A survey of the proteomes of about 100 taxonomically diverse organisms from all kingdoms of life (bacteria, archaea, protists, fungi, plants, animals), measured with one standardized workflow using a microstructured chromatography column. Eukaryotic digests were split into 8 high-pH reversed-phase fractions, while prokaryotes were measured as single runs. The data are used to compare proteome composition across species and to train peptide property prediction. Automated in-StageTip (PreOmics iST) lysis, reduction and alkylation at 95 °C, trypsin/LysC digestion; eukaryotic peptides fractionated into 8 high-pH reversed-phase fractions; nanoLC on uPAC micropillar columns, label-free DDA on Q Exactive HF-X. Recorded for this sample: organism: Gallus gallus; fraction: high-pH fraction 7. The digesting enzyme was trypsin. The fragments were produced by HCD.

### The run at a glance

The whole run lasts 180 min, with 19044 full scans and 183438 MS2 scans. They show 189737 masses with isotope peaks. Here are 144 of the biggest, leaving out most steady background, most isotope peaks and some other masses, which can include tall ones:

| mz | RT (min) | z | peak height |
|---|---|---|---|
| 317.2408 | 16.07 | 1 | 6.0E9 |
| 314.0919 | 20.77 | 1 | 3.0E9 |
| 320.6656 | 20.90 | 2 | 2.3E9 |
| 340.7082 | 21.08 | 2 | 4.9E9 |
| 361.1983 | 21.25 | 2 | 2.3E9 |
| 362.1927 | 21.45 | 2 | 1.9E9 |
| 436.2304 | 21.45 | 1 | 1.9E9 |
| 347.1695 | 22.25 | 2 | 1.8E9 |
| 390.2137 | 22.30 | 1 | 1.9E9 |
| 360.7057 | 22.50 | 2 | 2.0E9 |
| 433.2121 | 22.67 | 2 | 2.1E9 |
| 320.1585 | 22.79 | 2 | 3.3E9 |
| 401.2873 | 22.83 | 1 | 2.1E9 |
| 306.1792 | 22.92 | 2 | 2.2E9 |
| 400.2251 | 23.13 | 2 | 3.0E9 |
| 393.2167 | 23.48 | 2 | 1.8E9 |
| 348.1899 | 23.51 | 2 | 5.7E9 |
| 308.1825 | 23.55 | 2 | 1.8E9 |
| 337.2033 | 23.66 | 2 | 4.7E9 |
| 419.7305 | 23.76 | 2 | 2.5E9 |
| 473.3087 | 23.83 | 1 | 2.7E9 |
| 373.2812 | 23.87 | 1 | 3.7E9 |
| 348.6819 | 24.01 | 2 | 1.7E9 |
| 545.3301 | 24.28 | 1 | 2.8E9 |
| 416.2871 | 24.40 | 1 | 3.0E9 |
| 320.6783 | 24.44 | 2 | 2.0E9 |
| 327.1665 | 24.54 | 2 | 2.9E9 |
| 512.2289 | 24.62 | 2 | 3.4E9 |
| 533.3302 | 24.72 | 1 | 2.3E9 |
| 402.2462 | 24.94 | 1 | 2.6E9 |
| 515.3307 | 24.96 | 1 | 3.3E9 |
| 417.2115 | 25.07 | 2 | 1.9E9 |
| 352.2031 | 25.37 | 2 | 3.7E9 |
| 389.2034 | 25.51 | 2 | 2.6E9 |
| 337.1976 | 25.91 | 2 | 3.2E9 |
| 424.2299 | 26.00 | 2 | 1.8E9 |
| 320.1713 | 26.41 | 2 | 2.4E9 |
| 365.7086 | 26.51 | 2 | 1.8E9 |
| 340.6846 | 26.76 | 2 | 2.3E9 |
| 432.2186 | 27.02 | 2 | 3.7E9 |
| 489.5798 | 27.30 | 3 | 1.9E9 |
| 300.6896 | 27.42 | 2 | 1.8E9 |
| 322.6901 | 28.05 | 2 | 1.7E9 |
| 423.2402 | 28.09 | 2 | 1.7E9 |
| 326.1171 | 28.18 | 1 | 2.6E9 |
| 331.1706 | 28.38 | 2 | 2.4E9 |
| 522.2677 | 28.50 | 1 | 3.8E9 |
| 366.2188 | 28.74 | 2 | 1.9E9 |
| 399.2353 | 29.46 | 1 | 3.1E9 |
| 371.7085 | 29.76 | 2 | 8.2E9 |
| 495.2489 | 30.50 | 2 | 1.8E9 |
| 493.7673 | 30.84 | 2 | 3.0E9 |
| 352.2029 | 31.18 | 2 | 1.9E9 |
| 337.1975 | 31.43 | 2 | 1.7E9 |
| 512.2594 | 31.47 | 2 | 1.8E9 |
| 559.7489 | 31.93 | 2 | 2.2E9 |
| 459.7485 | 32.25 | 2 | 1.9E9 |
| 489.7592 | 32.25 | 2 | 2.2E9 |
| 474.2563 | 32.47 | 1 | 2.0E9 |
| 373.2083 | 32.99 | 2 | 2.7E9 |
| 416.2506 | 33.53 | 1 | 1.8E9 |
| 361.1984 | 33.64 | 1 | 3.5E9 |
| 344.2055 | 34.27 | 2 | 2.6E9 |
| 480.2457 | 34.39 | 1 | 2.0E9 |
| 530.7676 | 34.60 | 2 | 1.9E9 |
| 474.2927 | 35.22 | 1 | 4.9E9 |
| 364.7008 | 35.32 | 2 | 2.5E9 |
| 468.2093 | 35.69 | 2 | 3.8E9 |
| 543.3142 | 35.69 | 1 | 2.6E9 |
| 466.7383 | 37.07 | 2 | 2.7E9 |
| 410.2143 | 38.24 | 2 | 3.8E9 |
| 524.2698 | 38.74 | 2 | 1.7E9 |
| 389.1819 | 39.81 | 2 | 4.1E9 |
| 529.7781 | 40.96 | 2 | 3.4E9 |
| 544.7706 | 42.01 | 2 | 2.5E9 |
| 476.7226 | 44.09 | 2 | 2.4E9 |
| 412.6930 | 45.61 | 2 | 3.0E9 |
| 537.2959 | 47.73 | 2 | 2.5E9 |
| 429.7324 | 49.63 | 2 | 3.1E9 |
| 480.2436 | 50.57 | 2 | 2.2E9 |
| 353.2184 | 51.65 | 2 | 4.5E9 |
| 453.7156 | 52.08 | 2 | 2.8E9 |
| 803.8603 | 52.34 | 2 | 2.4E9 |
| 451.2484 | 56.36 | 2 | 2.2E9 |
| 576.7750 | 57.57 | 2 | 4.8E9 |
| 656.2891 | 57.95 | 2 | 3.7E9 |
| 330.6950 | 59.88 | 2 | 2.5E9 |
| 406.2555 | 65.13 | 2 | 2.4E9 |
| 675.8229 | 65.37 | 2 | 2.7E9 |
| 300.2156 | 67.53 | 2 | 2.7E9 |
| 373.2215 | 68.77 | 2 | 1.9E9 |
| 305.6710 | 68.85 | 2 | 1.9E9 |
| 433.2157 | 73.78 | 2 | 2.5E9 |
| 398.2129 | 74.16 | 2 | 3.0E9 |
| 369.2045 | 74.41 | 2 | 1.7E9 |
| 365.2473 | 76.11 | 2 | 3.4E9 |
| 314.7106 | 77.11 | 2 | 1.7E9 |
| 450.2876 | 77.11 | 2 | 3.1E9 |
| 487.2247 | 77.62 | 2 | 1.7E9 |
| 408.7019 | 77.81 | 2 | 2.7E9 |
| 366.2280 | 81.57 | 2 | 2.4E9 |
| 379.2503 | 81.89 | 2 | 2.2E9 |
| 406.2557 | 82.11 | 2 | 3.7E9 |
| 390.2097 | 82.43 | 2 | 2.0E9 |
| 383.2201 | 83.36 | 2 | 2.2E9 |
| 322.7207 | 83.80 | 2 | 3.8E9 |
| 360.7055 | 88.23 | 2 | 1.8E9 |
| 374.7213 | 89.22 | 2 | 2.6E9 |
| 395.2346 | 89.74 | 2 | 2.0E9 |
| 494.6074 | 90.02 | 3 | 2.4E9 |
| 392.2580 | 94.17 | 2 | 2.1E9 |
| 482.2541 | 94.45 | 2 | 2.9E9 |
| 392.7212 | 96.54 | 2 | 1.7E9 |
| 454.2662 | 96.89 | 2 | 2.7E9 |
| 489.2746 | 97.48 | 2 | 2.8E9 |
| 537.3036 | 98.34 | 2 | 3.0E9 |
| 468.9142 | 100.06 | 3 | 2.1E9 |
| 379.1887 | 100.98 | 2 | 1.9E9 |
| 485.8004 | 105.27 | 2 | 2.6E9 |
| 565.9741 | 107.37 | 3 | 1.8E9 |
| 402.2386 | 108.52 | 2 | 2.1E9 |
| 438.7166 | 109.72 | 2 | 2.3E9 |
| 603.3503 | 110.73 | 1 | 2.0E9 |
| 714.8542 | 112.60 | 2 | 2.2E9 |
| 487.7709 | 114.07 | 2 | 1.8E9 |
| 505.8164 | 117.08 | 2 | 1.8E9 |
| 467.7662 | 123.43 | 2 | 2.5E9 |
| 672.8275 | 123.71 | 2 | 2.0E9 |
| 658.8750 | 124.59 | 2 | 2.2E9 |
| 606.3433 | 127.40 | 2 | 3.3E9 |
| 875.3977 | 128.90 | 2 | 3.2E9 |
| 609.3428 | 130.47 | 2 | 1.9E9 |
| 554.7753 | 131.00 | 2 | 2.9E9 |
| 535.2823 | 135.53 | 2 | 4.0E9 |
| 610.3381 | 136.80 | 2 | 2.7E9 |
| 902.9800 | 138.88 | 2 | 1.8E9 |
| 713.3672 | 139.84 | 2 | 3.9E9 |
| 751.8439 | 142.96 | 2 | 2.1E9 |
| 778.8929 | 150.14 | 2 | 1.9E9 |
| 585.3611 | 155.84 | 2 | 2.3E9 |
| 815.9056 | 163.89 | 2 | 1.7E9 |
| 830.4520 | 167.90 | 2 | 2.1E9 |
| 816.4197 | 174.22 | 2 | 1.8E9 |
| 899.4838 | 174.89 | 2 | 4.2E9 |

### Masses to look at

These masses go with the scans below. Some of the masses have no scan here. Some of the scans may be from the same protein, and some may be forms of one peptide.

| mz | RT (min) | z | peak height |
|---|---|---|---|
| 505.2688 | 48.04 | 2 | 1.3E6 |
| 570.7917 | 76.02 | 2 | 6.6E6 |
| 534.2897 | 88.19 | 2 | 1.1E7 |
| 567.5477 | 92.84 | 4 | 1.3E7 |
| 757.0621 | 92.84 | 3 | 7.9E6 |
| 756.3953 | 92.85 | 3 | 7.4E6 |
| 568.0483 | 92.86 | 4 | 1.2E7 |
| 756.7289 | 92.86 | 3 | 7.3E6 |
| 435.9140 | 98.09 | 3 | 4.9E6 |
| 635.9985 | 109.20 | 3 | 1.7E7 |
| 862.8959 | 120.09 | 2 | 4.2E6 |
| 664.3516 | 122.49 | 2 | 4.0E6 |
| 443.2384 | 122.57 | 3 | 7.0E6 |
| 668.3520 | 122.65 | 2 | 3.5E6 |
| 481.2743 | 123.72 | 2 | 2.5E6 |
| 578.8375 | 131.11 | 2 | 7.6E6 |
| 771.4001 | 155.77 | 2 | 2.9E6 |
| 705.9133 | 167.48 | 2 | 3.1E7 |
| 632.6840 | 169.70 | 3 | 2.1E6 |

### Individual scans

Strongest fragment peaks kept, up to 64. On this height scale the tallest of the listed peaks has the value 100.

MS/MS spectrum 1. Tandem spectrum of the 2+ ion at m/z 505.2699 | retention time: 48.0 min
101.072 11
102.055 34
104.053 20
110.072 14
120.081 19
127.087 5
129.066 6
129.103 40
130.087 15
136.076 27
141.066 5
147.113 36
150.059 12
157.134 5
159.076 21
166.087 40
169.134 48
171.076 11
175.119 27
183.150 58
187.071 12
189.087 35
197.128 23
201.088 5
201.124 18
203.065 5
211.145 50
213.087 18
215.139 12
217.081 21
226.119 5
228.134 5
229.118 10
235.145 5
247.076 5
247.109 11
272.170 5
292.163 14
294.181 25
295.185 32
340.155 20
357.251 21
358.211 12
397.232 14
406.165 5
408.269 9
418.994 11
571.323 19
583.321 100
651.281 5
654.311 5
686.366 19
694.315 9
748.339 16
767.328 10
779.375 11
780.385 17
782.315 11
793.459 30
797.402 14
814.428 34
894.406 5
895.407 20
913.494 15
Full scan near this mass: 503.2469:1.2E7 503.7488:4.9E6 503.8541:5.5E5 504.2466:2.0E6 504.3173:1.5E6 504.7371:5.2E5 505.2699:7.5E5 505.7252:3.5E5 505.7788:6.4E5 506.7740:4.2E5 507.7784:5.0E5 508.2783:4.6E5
Possible identities:
1) SEPLPQNPK, 0.90
Peak labels: y1 at 147.113 | y3 at 358.211 | y5 at 583.321 | y5++ at 292.163 | y7 at 793.459 | y7++ at 397.232 | b2 at 217.081 | y1-H2O at 129.103 | y1-NH3 at 130.087 | a2 at 189.087 | Imm-Q at 101.072 | Imm-E at 102.055

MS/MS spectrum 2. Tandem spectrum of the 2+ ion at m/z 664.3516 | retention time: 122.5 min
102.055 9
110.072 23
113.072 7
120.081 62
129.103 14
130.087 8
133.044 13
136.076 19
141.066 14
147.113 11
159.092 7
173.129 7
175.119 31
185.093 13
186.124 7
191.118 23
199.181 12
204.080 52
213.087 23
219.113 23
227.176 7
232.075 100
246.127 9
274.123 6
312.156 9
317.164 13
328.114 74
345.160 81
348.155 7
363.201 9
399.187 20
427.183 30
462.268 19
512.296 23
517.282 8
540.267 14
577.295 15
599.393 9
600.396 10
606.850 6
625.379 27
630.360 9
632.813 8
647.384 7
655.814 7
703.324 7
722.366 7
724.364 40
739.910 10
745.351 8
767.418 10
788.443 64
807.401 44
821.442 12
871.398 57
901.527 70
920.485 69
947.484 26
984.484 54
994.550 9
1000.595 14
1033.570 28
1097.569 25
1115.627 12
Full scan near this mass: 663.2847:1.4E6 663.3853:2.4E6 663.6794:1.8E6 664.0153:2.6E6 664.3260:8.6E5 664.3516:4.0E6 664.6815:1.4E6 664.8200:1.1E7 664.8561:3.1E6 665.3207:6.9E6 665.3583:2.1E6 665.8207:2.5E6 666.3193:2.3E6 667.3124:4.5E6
Possible identities:
1) DPDVLYISLHR, 0.99
Peak labels: y1 at 175.119 | y4 at 512.296 | y5 at 625.379 | y6 at 788.443 | y7 at 901.527 | y8 at 1000.595 | y9 at 1115.627 | b2 at 213.087 | b3 at 328.114 | b4 at 427.183 | b5 at 540.267 | b6 at 703.324 | b10++ at 577.295 | a2 at 185.093 | a4 at 399.187 | int. PDV at 312.156 | Imm-H at 110.072 | Imm-Y at 136.076

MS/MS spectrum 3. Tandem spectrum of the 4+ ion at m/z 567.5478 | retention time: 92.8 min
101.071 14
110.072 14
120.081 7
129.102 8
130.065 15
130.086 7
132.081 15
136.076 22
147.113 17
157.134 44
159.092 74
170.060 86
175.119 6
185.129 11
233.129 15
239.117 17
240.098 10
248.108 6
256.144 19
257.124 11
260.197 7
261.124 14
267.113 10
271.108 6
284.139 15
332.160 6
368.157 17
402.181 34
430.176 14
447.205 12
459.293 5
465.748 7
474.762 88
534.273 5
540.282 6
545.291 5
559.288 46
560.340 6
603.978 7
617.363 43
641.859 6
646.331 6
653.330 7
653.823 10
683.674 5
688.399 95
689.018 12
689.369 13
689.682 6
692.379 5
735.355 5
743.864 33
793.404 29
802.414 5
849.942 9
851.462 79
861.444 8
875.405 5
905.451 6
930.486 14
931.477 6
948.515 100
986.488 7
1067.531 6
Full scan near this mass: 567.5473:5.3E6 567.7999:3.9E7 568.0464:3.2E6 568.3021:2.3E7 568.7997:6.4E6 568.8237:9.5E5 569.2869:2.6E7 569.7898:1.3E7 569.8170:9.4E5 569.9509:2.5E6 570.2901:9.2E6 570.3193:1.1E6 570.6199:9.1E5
Possible identities:
1) AIQQQLVYQQHHTQFLER, 0.90
Peak labels: y1 at 175.119 | y5 at 692.379 | y7 at 930.486 | y7++ at 465.748 | y8 at 1067.531 | y8++ at 534.273 | y11++ at 743.864 | y12++ at 793.404 | y13++ at 849.942 | b2 at 185.129 | y10-H2O++ at 653.330 | y10-NH3++ at 653.823 | y11-NH3++ at 735.355 | y14-NH3++ at 905.451 | a2 at 157.134 | Imm-Q at 101.071 | Imm-H at 110.072 | Imm-F at 120.081 | Imm-Y at 136.076
Likely co-fragmented peptide: WPYAGTAGAIK, 2+, precursor 567.80. Ions: y1 at 147.113 | y2 at 260.197 | b2 at 284.139 | b3 at 447.205 | y5 at 459.293 | y6 at 560.340 | y7 at 617.363 | y8 at 688.399 | y9 at 851.462 | b9 at 875.405 | y10 at 948.515

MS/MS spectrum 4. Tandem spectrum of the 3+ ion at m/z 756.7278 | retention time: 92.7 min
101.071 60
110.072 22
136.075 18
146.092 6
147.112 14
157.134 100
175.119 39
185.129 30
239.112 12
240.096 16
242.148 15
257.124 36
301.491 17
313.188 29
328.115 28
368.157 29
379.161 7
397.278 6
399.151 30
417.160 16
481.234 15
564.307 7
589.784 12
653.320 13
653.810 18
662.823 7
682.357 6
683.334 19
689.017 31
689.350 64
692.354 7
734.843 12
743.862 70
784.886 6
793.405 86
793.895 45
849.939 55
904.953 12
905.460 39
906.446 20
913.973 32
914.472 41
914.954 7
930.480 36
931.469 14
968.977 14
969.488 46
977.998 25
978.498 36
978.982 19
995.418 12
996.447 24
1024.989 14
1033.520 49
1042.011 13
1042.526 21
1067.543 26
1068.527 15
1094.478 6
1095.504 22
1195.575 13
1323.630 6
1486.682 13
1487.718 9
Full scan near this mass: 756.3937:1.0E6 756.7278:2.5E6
Possible identities:
1) AIQQQLVYQQHHTQFLER at M+1, 0.98
Peak labels: y1 at 175.119 | y4 at 564.307 | y6 at 793.405 | y7 at 930.480 | y8 at 1067.543 | y9 at 1195.575 | y10 at 1323.630 | y11++ at 743.862 | y13++ at 849.939 | y14++ at 913.973 | y15++ at 977.998 | y16++ at 1042.011 | b2 at 185.129 | b3 at 313.188 | y9-NH3++ at 589.784 | y10-H2O++ at 653.320 | y10-NH3++ at 653.810 | y11-H2O++ at 734.843 | y12-NH3++ at 784.886 | y14-H2O++ at 904.953 | y14-NH3++ at 905.460 | y15-H2O++ at 968.977 | y15-NH3++ at 969.488 | y16-NH3++ at 1033.520 | a2 at 157.134 | int. HT at 239.112 | int. IQ at 242.148 | int. QQ at 257.124 | Imm-Q at 101.071 | Imm-H at 110.072 | Imm-Y at 136.075 | y14++ 13C at 914.472 | y15++ 13C at 978.498

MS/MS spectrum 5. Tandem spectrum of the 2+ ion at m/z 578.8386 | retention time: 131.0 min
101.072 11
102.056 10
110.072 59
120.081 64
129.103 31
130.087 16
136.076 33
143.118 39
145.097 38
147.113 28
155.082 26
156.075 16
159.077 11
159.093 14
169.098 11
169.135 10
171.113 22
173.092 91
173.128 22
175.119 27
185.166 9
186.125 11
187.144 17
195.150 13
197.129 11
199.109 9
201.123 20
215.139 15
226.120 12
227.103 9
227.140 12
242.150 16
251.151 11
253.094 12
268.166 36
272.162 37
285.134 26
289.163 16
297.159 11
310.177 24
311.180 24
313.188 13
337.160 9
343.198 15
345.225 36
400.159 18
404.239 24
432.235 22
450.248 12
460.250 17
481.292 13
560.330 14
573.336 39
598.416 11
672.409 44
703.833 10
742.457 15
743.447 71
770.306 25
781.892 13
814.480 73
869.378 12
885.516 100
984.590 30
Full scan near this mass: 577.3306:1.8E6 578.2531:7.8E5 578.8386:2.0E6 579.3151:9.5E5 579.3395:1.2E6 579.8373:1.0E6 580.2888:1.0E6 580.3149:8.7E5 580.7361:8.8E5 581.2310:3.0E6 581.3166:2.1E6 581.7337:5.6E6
Possible identities:
1) TAVAAAVLDLGR, 0.99
Peak labels: y1 at 175.119 | y3 at 345.225 | y4 at 460.250 | y5 at 573.336 | y6 at 672.409 | y7 at 743.447 | y8 at 814.480 | y9 at 885.516 | y10 at 984.590 | b2 at 173.092 | b3 at 272.162 | b4 at 343.198 | b2-H2O at 155.082 | a2 at 145.097 | int. AV-CO at 143.118 | int. AV at 171.113 | int. AVA at 242.150 | int. AVAA at 313.188

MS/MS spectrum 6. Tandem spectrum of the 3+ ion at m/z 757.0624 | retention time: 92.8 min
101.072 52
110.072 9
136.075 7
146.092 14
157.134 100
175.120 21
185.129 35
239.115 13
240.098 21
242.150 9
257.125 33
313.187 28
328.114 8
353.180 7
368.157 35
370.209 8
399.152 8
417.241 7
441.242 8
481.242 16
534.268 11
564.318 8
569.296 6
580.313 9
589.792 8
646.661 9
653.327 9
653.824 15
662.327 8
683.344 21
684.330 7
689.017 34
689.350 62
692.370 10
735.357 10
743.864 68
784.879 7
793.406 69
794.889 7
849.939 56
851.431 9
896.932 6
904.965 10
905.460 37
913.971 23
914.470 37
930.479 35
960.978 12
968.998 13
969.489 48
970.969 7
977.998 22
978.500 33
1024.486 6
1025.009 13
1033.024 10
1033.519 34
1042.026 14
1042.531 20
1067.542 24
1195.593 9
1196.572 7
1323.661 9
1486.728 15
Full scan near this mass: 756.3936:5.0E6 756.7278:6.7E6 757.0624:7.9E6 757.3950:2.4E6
Possible identities:
1) AIQQQLVYQQHHTQFLER at M+2, 0.99
Peak labels: y1 at 175.120 | y3 at 417.241 | y4 at 564.318 | y5 at 692.370 | y6 at 793.406 | y7 at 930.479 | y8 at 1067.542 | y8++ at 534.268 | y9 at 1195.593 | y10 at 1323.661 | y10++ at 662.327 | y11 at 1486.728 | y11++ at 743.864 | y13++ at 849.939 | y14++ at 913.971 | y15++ at 977.998 | y16++ at 1042.026 | b2 at 185.129 | b3 at 313.187 | b4 at 441.242 | b5 at 569.296 | y9-NH3++ at 589.792 | y10-H2O++ at 653.327 | y10-NH3++ at 653.824 | y11-NH3++ at 735.357 | y12-NH3++ at 784.879 | y14-H2O++ at 904.965 | y14-NH3++ at 905.460 | y15-H2O++ at 968.998 | y15-NH3++ at 969.489 | y16-H2O++ at 1033.024 | y16-NH3++ at 1033.519 | a2 at 157.134 | int. HT at 239.115 | int. IQ at 242.150 | int. QQ at 257.125 | int. IQQ at 370.209 | Imm-Q at 101.072 | Imm-H at 110.072 | Imm-Y at 136.075 | y14++ 13C at 914.470 | y15++ 13C at 978.500 | y16++ 13C at 1042.531

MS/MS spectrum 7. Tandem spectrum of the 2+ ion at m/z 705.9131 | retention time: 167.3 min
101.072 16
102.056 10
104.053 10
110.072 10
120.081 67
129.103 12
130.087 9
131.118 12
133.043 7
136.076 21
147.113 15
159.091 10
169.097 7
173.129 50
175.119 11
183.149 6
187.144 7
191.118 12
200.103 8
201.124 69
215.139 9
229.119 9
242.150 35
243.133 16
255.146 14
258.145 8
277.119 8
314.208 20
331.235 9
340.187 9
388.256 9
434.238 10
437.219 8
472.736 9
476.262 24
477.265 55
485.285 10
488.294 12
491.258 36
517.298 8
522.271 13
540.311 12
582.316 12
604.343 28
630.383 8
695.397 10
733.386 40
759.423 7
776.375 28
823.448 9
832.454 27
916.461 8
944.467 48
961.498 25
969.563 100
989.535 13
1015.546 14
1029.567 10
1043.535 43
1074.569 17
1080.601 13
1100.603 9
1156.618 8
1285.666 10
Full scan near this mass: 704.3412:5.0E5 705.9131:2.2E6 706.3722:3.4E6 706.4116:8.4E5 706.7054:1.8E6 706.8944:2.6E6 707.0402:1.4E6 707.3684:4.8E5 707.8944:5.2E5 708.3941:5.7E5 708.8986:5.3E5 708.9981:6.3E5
Possible identities:
1) SLLQPLELELQK, 0.99
Peak labels: y1 at 147.113 | y3 at 388.256 | y4 at 517.298 | y5 at 630.383 | y6 at 759.423 | y8 at 969.563 | y8++ at 485.285 | b2 at 201.124 | b3 at 314.208 | y1-H2O at 129.103 | y1-NH3 at 130.087 | y2-NH3 at 258.145 | y9-NH3 at 1080.601 | y9-H2O++ at 540.311 | a2 at 173.129 | int. PLE at 340.187 | int. PLELE at 582.316 | int. PLELEL at 695.397 | Imm-Q at 101.072 | Imm-E at 102.056

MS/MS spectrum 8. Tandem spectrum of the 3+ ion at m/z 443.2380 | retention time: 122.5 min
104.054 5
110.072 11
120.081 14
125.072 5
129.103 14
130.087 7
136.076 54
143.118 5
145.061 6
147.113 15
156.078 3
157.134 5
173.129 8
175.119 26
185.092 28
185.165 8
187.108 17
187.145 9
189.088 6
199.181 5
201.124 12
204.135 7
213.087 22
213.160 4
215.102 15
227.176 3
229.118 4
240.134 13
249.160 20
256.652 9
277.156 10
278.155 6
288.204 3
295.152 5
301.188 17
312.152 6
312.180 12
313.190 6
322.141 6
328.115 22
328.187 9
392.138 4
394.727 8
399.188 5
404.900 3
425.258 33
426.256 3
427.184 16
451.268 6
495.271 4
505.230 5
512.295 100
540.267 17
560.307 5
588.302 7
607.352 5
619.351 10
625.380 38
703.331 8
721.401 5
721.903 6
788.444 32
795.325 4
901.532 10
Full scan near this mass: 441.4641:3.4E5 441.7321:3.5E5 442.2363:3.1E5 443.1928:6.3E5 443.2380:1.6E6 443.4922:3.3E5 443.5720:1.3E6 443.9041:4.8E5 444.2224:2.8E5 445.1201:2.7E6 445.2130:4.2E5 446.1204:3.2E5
The same neutral mass as scan 2, at another charge and at about the same time. Shared peaks include scan 2's b4, b5, b6, y1, y4, y5, y6 and y7.
Possible identities:
1) DPDVLYISLHR, 0.99
Peak labels: y1 at 175.119 | y2 at 312.180 | y3 at 425.258 | y4 at 512.295 | y4++ at 256.652 | y5 at 625.380 | y5++ at 313.190 | y6 at 788.444 | y6++ at 394.727 | y7 at 901.532 | y7++ at 451.268 | y10+++ at 404.900 | b2 at 213.087 | b3 at 328.115 | b4 at 427.184 | b5 at 540.267 | b6 at 703.331 | y2-NH3 at 295.152 | y4-NH3 at 495.271 | a2 at 185.092 | a4 at 399.188 | int. IS-CO at 173.129 | int. VL-CO at 185.165 | int. DV-CO at 187.108 | int. IS at 201.124 | int. VL at 213.160 | int. DV at 215.102 | int. LY-CO at 249.160 | int. LY at 277.156 | int. DVL at 328.187 | int. PDVLY at 588.302 | Imm-H at 110.072 | Imm-Y at 136.076

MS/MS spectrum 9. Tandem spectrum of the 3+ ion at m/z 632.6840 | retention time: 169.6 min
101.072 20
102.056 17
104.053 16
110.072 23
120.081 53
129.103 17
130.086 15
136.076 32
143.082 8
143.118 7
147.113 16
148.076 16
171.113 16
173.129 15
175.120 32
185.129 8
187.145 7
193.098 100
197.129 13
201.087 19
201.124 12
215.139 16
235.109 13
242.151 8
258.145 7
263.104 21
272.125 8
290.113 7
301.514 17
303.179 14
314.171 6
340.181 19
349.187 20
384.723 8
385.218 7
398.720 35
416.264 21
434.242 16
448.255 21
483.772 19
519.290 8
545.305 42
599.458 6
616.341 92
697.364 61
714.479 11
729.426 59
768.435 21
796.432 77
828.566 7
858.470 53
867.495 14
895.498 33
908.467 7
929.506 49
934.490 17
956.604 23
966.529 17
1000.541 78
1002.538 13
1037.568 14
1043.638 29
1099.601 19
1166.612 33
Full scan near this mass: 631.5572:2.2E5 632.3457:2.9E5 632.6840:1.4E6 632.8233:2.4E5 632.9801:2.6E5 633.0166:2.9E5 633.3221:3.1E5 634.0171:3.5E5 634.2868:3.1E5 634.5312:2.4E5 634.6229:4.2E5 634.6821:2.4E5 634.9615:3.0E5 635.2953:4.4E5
Possible identities:
1) LRDPSQVVAAELAELQR at M+1, 0.99
Peak labels: y1 at 175.120 | y2 at 303.179 | y3 at 416.264 | y4 at 545.305 | y5 at 616.341 | y6 at 729.426 | y7 at 858.470 | y8 at 929.506 | y9 at 1000.541 | y10 at 1099.601 | b3 at 385.218 | b6 at 697.364 | b6++ at 349.187 | b7 at 796.432 | b7++ at 398.720 | b8 at 895.498 | b8++ at 448.255 | b9 at 966.529 | b9++ at 483.772 | b10 at 1037.568 | b10++ at 519.290 | b11 at 1166.612 | b6-H2O++ at 340.181 | a7 at 768.435 | int. AA at 143.082 | int. VA-CO at 143.118 | int. VA at 171.113 | int. LA at 185.129 | int. AE at 201.087 | int. LQ at 242.151 | int. AAE at 272.125 | int. AEL at 314.171 | Imm-Q at 101.072 | Imm-E at 102.056

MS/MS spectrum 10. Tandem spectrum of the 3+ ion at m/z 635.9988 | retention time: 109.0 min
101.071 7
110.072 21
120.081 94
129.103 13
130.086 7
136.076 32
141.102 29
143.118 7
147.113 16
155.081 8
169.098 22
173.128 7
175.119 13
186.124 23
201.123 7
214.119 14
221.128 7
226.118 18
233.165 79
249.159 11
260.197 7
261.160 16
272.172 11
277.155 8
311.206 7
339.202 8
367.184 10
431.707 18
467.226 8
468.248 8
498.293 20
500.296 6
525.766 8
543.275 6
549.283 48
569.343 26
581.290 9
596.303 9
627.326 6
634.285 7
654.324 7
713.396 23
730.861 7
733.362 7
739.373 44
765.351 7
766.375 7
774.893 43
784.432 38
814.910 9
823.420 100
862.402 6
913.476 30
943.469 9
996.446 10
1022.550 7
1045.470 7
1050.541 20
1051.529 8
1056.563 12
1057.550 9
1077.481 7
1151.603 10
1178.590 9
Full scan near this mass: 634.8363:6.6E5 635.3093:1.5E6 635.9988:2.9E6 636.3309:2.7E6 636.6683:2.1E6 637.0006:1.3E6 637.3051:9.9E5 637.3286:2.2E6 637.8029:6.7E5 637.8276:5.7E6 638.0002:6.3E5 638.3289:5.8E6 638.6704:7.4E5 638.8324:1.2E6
Possible identities:
1) FIPAGLEQHEAGSPLSPR, 0.99
Peak labels: y1 at 175.119 | y2 at 272.172 | y5 at 569.343 | y7 at 713.396 | y8 at 784.432 | y9 at 913.476 | y10 at 1050.541 | y10++ at 525.766 | y11 at 1178.590 | y12++ at 654.324 | y14++ at 739.373 | y15++ at 774.893 | y16++ at 823.420 | y16+++ at 549.283 | b2 at 261.160 | y11-NH3++ at 581.290 | y14-NH3++ at 730.861 | y15-NH3++ at 766.375 | y16-NH3++ at 814.910 | a2 at 233.165 | int. PA-CO at 141.102 | int. PA at 169.098 | int. LS-CO at 173.128 | int. LS at 201.123 | int. PAG at 226.118 | int. IPAG at 339.202 | int. PAGLE at 468.248 | int. PAGLEQ at 596.303 | Imm-Q at 101.071 | Imm-H at 110.072 | Imm-F at 120.081

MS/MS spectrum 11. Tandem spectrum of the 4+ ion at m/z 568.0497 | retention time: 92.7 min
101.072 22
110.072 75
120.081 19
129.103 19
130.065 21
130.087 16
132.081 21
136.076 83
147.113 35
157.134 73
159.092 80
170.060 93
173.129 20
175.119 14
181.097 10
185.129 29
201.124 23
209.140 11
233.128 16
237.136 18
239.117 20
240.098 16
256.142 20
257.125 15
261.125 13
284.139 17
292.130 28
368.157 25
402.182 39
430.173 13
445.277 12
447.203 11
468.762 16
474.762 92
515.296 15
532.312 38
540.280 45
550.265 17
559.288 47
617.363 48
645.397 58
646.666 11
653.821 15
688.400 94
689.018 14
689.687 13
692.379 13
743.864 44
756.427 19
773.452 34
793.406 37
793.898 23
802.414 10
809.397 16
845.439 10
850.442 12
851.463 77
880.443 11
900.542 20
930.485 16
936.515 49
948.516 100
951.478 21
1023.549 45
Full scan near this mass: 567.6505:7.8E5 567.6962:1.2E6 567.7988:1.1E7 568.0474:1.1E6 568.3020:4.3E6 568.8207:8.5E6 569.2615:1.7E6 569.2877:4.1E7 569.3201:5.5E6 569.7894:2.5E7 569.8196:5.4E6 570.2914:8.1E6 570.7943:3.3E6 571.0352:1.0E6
Possible identities:
1) AIQQQLVYQQHHTQFLER at M+2, 0.85
Peak labels: y1 at 175.119 | y5 at 692.379 | y7 at 930.485 | y11++ at 743.864 | b2 at 185.129 | y10-NH3++ at 653.821 | a2 at 157.134 | Imm-Q at 101.072 | Imm-H at 110.072 | Imm-F at 120.081 | Imm-Y at 136.076

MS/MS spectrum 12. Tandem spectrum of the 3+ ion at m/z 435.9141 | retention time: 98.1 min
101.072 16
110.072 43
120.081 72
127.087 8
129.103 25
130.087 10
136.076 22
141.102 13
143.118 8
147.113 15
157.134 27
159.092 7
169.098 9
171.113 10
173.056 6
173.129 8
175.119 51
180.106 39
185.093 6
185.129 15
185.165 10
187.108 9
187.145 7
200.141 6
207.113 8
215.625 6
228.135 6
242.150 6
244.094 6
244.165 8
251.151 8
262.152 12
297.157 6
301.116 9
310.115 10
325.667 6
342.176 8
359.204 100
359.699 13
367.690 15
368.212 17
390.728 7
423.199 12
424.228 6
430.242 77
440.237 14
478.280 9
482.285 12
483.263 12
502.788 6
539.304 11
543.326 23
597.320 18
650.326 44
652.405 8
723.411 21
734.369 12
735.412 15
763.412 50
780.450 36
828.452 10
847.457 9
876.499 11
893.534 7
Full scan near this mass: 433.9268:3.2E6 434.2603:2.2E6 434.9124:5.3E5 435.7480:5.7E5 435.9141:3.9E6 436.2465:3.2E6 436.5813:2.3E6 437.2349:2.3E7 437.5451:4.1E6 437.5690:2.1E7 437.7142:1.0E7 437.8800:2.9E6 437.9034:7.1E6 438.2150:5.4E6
Possible identities:
1) LNLHGDILAPSR, 0.99
Peak labels: y1 at 175.119 | y2 at 262.152 | y3 at 359.204 | y3++ at 180.106 | y4 at 430.242 | y4++ at 215.625 | y5 at 543.326 | y8 at 828.452 | y9++ at 483.263 | b2 at 228.135 | b4 at 478.280 | b6 at 650.326 | b6++ at 325.667 | b7 at 763.412 | b8 at 876.499 | y3-NH3 at 342.176 | y4-NH3++ at 207.113 | a2 at 200.141 | a7 at 735.412 | int. AP-CO at 141.102 | int. LA-CO at 157.134 | int. AP at 169.098 | int. GD at 173.056 | int. PS at 185.093 | int. LA at 185.129 | int. LH at 251.151 | int. HGD at 310.115 | int. LHGD at 423.199 | Imm-H at 110.072

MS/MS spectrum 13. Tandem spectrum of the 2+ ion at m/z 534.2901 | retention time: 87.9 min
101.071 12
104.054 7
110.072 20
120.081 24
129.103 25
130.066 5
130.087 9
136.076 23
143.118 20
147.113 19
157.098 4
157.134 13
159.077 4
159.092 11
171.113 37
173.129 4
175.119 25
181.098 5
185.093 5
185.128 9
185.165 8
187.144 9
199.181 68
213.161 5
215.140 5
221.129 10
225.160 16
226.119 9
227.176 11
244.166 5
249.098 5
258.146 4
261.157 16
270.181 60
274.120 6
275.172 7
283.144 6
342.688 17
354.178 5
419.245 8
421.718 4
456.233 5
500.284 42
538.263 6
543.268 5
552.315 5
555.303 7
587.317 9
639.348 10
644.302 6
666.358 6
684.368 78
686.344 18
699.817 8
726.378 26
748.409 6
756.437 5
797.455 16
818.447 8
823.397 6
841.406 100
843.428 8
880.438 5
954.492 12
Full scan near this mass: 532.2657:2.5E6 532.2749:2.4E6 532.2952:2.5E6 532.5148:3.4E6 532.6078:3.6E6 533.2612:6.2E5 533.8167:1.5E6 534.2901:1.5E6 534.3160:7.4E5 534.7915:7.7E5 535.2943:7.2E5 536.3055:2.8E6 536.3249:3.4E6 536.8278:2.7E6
Possible identities:
1) LIDSSYLTR, 0.95
Peak labels: y1 at 175.119 | y4 at 552.315 | y5 at 639.348 | y6 at 726.378 | y7 at 841.406 | y8 at 954.492 | b2 at 227.176 | y7-H2O at 823.397 | a2 at 199.181 | Imm-Y at 136.076

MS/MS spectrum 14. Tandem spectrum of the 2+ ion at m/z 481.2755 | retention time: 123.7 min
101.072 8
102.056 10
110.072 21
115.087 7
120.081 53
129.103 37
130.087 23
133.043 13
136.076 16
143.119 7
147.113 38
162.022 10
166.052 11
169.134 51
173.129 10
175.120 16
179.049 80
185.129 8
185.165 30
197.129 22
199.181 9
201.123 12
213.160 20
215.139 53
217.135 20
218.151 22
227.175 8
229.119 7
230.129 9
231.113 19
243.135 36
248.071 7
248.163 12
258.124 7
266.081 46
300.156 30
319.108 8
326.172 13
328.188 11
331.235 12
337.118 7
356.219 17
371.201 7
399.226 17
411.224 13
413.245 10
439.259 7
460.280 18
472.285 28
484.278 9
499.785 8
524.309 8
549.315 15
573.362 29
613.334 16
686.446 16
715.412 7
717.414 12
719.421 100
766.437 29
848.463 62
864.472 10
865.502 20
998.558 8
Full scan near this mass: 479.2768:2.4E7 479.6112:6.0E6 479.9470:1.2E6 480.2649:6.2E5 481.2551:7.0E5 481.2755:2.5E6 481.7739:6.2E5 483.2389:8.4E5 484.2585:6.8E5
Possible identities:
1) LEGLPPHAK, 0.75
2) LEGIVMTAK, 0.05
Peak labels, assuming the first: y1 at 147.113 | y2 at 218.151 | y5 at 549.315 | y7 at 719.421 | y8 at 848.463 | b2 at 243.135 | b3 at 300.156 | b4 at 413.245 | y1-H2O at 129.103 | y1-NH3 at 130.087 | y2-NH3 at 201.123 | a2 at 215.139 | Imm-E at 102.056 | Imm-H at 110.072

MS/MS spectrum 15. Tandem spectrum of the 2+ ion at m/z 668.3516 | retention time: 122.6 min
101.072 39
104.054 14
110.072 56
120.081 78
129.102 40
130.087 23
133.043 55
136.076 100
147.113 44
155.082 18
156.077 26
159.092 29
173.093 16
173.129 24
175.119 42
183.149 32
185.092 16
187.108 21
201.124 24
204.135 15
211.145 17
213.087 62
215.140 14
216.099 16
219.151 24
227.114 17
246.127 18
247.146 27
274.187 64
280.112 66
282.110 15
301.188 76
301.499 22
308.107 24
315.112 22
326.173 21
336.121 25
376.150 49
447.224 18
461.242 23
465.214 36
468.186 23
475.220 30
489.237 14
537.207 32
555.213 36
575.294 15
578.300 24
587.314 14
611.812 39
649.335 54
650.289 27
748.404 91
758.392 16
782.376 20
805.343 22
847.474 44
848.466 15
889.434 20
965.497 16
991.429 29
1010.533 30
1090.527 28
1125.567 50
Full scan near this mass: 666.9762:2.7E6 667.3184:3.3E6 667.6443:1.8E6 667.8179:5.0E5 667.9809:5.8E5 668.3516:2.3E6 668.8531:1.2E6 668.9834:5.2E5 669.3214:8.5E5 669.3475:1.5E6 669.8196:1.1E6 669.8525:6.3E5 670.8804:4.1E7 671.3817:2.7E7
Possible identities:
1) LPDYVVAIC(cam)ASK, 0.99
Peak labels: y1 at 147.113 | y4 at 465.214 | y5 at 578.300 | y6 at 649.335 | y7 at 748.404 | y8 at 847.474 | y9 at 1010.533 | y10 at 1125.567 | y11++ at 611.812 | b2 at 211.145 | b3 at 326.173 | b4 at 489.237 | y1-H2O at 129.102 | y1-NH3 at 130.087 | a2 at 183.149 | a4 at 461.242 | int. PDY at 376.150 | int. PDYV at 475.220 | Imm-C(cam) at 133.043 | Imm-Y at 136.076

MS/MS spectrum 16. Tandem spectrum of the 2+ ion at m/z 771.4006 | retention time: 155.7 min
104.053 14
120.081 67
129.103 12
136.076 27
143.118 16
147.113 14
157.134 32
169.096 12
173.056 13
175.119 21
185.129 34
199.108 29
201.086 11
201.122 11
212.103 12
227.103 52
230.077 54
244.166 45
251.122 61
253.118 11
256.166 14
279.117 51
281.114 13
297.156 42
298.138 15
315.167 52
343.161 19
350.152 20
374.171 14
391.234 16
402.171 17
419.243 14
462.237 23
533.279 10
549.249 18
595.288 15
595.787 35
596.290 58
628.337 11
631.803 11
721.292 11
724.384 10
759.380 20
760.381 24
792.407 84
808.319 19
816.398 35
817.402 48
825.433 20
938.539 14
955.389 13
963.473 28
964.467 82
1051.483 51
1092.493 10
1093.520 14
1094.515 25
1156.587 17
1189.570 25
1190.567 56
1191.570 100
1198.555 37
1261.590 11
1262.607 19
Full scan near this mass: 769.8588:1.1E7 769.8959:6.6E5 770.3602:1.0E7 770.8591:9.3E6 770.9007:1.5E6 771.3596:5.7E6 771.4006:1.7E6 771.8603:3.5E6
Possible identities:
1) ALAESMLTTSEFLK at M+1, 0.70
Peak labels: y1 at 147.113 | y6 at 724.384 | y7 at 825.433 | y10 at 1156.587 | b2 at 185.129 | b3 at 256.166 | b8 at 817.402 | y1-H2O at 129.103 | a2 at 157.134 | Imm-M at 104.053 | Imm-F at 120.081

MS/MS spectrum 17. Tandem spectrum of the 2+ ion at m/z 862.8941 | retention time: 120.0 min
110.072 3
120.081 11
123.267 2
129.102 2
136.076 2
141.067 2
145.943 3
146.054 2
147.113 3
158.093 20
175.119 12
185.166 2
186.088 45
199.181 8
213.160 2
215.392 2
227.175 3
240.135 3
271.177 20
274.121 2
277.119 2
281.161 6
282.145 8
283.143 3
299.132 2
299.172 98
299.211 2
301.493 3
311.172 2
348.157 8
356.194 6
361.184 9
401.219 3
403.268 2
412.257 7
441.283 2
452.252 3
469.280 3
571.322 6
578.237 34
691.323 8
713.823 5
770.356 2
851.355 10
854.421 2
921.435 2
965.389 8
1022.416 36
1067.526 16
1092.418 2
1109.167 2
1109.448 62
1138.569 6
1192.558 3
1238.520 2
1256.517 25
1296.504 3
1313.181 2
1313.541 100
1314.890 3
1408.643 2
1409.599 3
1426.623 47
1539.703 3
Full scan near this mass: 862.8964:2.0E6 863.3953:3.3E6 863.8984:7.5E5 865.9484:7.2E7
Possible identities:
1) NALLGFSGNC(cam)IGC(cam)GER, 0.99
Peak labels: y1 at 175.119 | y3 at 361.184 | y5 at 578.237 | y6 at 691.323 | y7 at 851.355 | y8 at 965.389 | y9 at 1022.416 | y10 at 1109.448 | y11 at 1256.517 | y12 at 1313.541 | y13 at 1426.623 | y13++ at 713.823 | y14 at 1539.703 | y14++ at 770.356 | b2 at 186.088 | b3 at 299.172 | b4 at 412.257 | b5 at 469.280 | y10-NH3 at 1092.418 | y11-H2O at 1238.520 | y12-NH3 at 1296.504 | y13-NH3 at 1409.599 | b3-H2O at 281.161 | b3-NH3 at 282.145 | b5-NH3 at 452.252 | a2 at 158.093 | a3 at 271.177 | a5 at 441.283 | int. LL-CO at 199.181 | int. LL at 227.175 | int. C(cam)I at 274.121 | Imm-F at 120.081

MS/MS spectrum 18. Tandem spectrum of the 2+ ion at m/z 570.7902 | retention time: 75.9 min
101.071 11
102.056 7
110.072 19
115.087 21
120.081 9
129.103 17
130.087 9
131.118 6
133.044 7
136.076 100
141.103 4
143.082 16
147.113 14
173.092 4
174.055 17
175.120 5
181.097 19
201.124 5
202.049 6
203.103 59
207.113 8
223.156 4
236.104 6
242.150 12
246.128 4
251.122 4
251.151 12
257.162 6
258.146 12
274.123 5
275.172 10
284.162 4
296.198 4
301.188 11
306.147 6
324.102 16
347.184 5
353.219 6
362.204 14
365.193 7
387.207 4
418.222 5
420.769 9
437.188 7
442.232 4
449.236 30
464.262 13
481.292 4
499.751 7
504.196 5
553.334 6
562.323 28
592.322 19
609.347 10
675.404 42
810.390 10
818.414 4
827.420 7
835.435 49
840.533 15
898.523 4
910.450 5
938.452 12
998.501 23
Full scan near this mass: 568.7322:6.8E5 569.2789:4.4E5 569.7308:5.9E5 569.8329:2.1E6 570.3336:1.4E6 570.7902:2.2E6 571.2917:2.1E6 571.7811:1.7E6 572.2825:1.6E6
Possible identities:
1) AAYC(cam)LLSSQK, 0.99
Peak labels: y1 at 147.113 | y2 at 275.172 | y3 at 362.204 | y4 at 449.236 | y5 at 562.323 | y6 at 675.404 | y7 at 835.435 | y7++ at 418.222 | y8 at 998.501 | y8++ at 499.751 | b2 at 143.082 | b3 at 306.147 | y1-H2O at 129.103 | y1-NH3 at 130.087 | y2-H2O at 257.162 | y2-NH3 at 258.146 | y7-NH3 at 818.414 | a2 at 115.087 | int. LS at 201.124 | int. C(cam)L-CO at 246.128 | int. C(cam)L at 274.123 | int. YC(cam) at 324.102 | int. C(cam)LL at 387.207 | int. YC(cam)L at 437.188 | Imm-Q at 101.071 | Imm-C(cam) at 133.044 | Imm-Y at 136.076

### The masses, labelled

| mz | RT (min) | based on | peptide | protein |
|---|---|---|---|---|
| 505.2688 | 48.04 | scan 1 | SEPLPQNPK | HDAC7 |
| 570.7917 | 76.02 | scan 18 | AAYC(cam)LLSSQK | GREB1L |
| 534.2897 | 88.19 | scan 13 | LIDSSYLTR | GREB1L |
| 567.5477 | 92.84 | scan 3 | AIQQQLVYQQHHTQFLER | HDAC7 |
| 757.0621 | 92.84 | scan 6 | AIQQQLVYQQHHTQFLER at M+2 | HDAC7 |
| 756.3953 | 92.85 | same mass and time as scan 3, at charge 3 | AIQQQLVYQQHHTQFLER | HDAC7 |
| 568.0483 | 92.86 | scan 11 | AIQQQLVYQQHHTQFLER at M+2 | HDAC7 |
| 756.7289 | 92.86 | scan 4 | AIQQQLVYQQHHTQFLER at M+1 | HDAC7 |
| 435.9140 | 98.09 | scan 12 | LNLHGDILAPSR | FAM179B |
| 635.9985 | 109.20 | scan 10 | FIPAGLEQHEAGSPLSPR | HDAC7 |
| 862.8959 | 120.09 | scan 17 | NALLGFSGNC(cam)IGC(cam)GER | GREB1L |
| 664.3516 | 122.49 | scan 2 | DPDVLYISLHR | HDAC7 |
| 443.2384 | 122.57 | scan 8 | DPDVLYISLHR | HDAC7 |
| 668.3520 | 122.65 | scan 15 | LPDYVVAIC(cam)ASK | GREB1L |
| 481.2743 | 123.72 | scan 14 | LEGLPPHAK (uncertain) | - |
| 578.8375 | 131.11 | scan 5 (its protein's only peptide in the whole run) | TAVAAAVLDLGR | EHBP1L1 (rests on one peptide) |
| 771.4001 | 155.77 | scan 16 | ALAESMLTTSEFLK at M+1 (uncertain) | GREB1L, if the peptide is right |
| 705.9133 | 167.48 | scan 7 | SLLQPLELELQK | GXYLT1 |
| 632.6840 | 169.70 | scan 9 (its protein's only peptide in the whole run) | LRDPSQVVAAELAELQR at M+1 | EHBP1L1 (rests on one peptide) |

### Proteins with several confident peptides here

- Scans 1, 2, 3, 4, 6, 8, 10 and 11: 4 peptides of Histone deacetylase (HDAC7, A0A8V0ZSG8). These scans cover residues 316-333, 386-412 and 765-775 of its 996 residues.
- Scans 5 and 9: 2 peptides of EH domain binding protein 1 like 1 (EHBP1L1, A0A8V0X7Z0). These scans cover residues 111-122 and 933-949 of its 1096 residues.
- Scans 13, 15, 17 and 18: 4 peptides of GREB1 like retinoic acid receptor coactivator (GREB1L, A0A8V0XLL2). These scans cover residues 178-193, 607-618, 1114-1122 and 1289-1298 of its 1975 residues. Scan 16 may belong here too.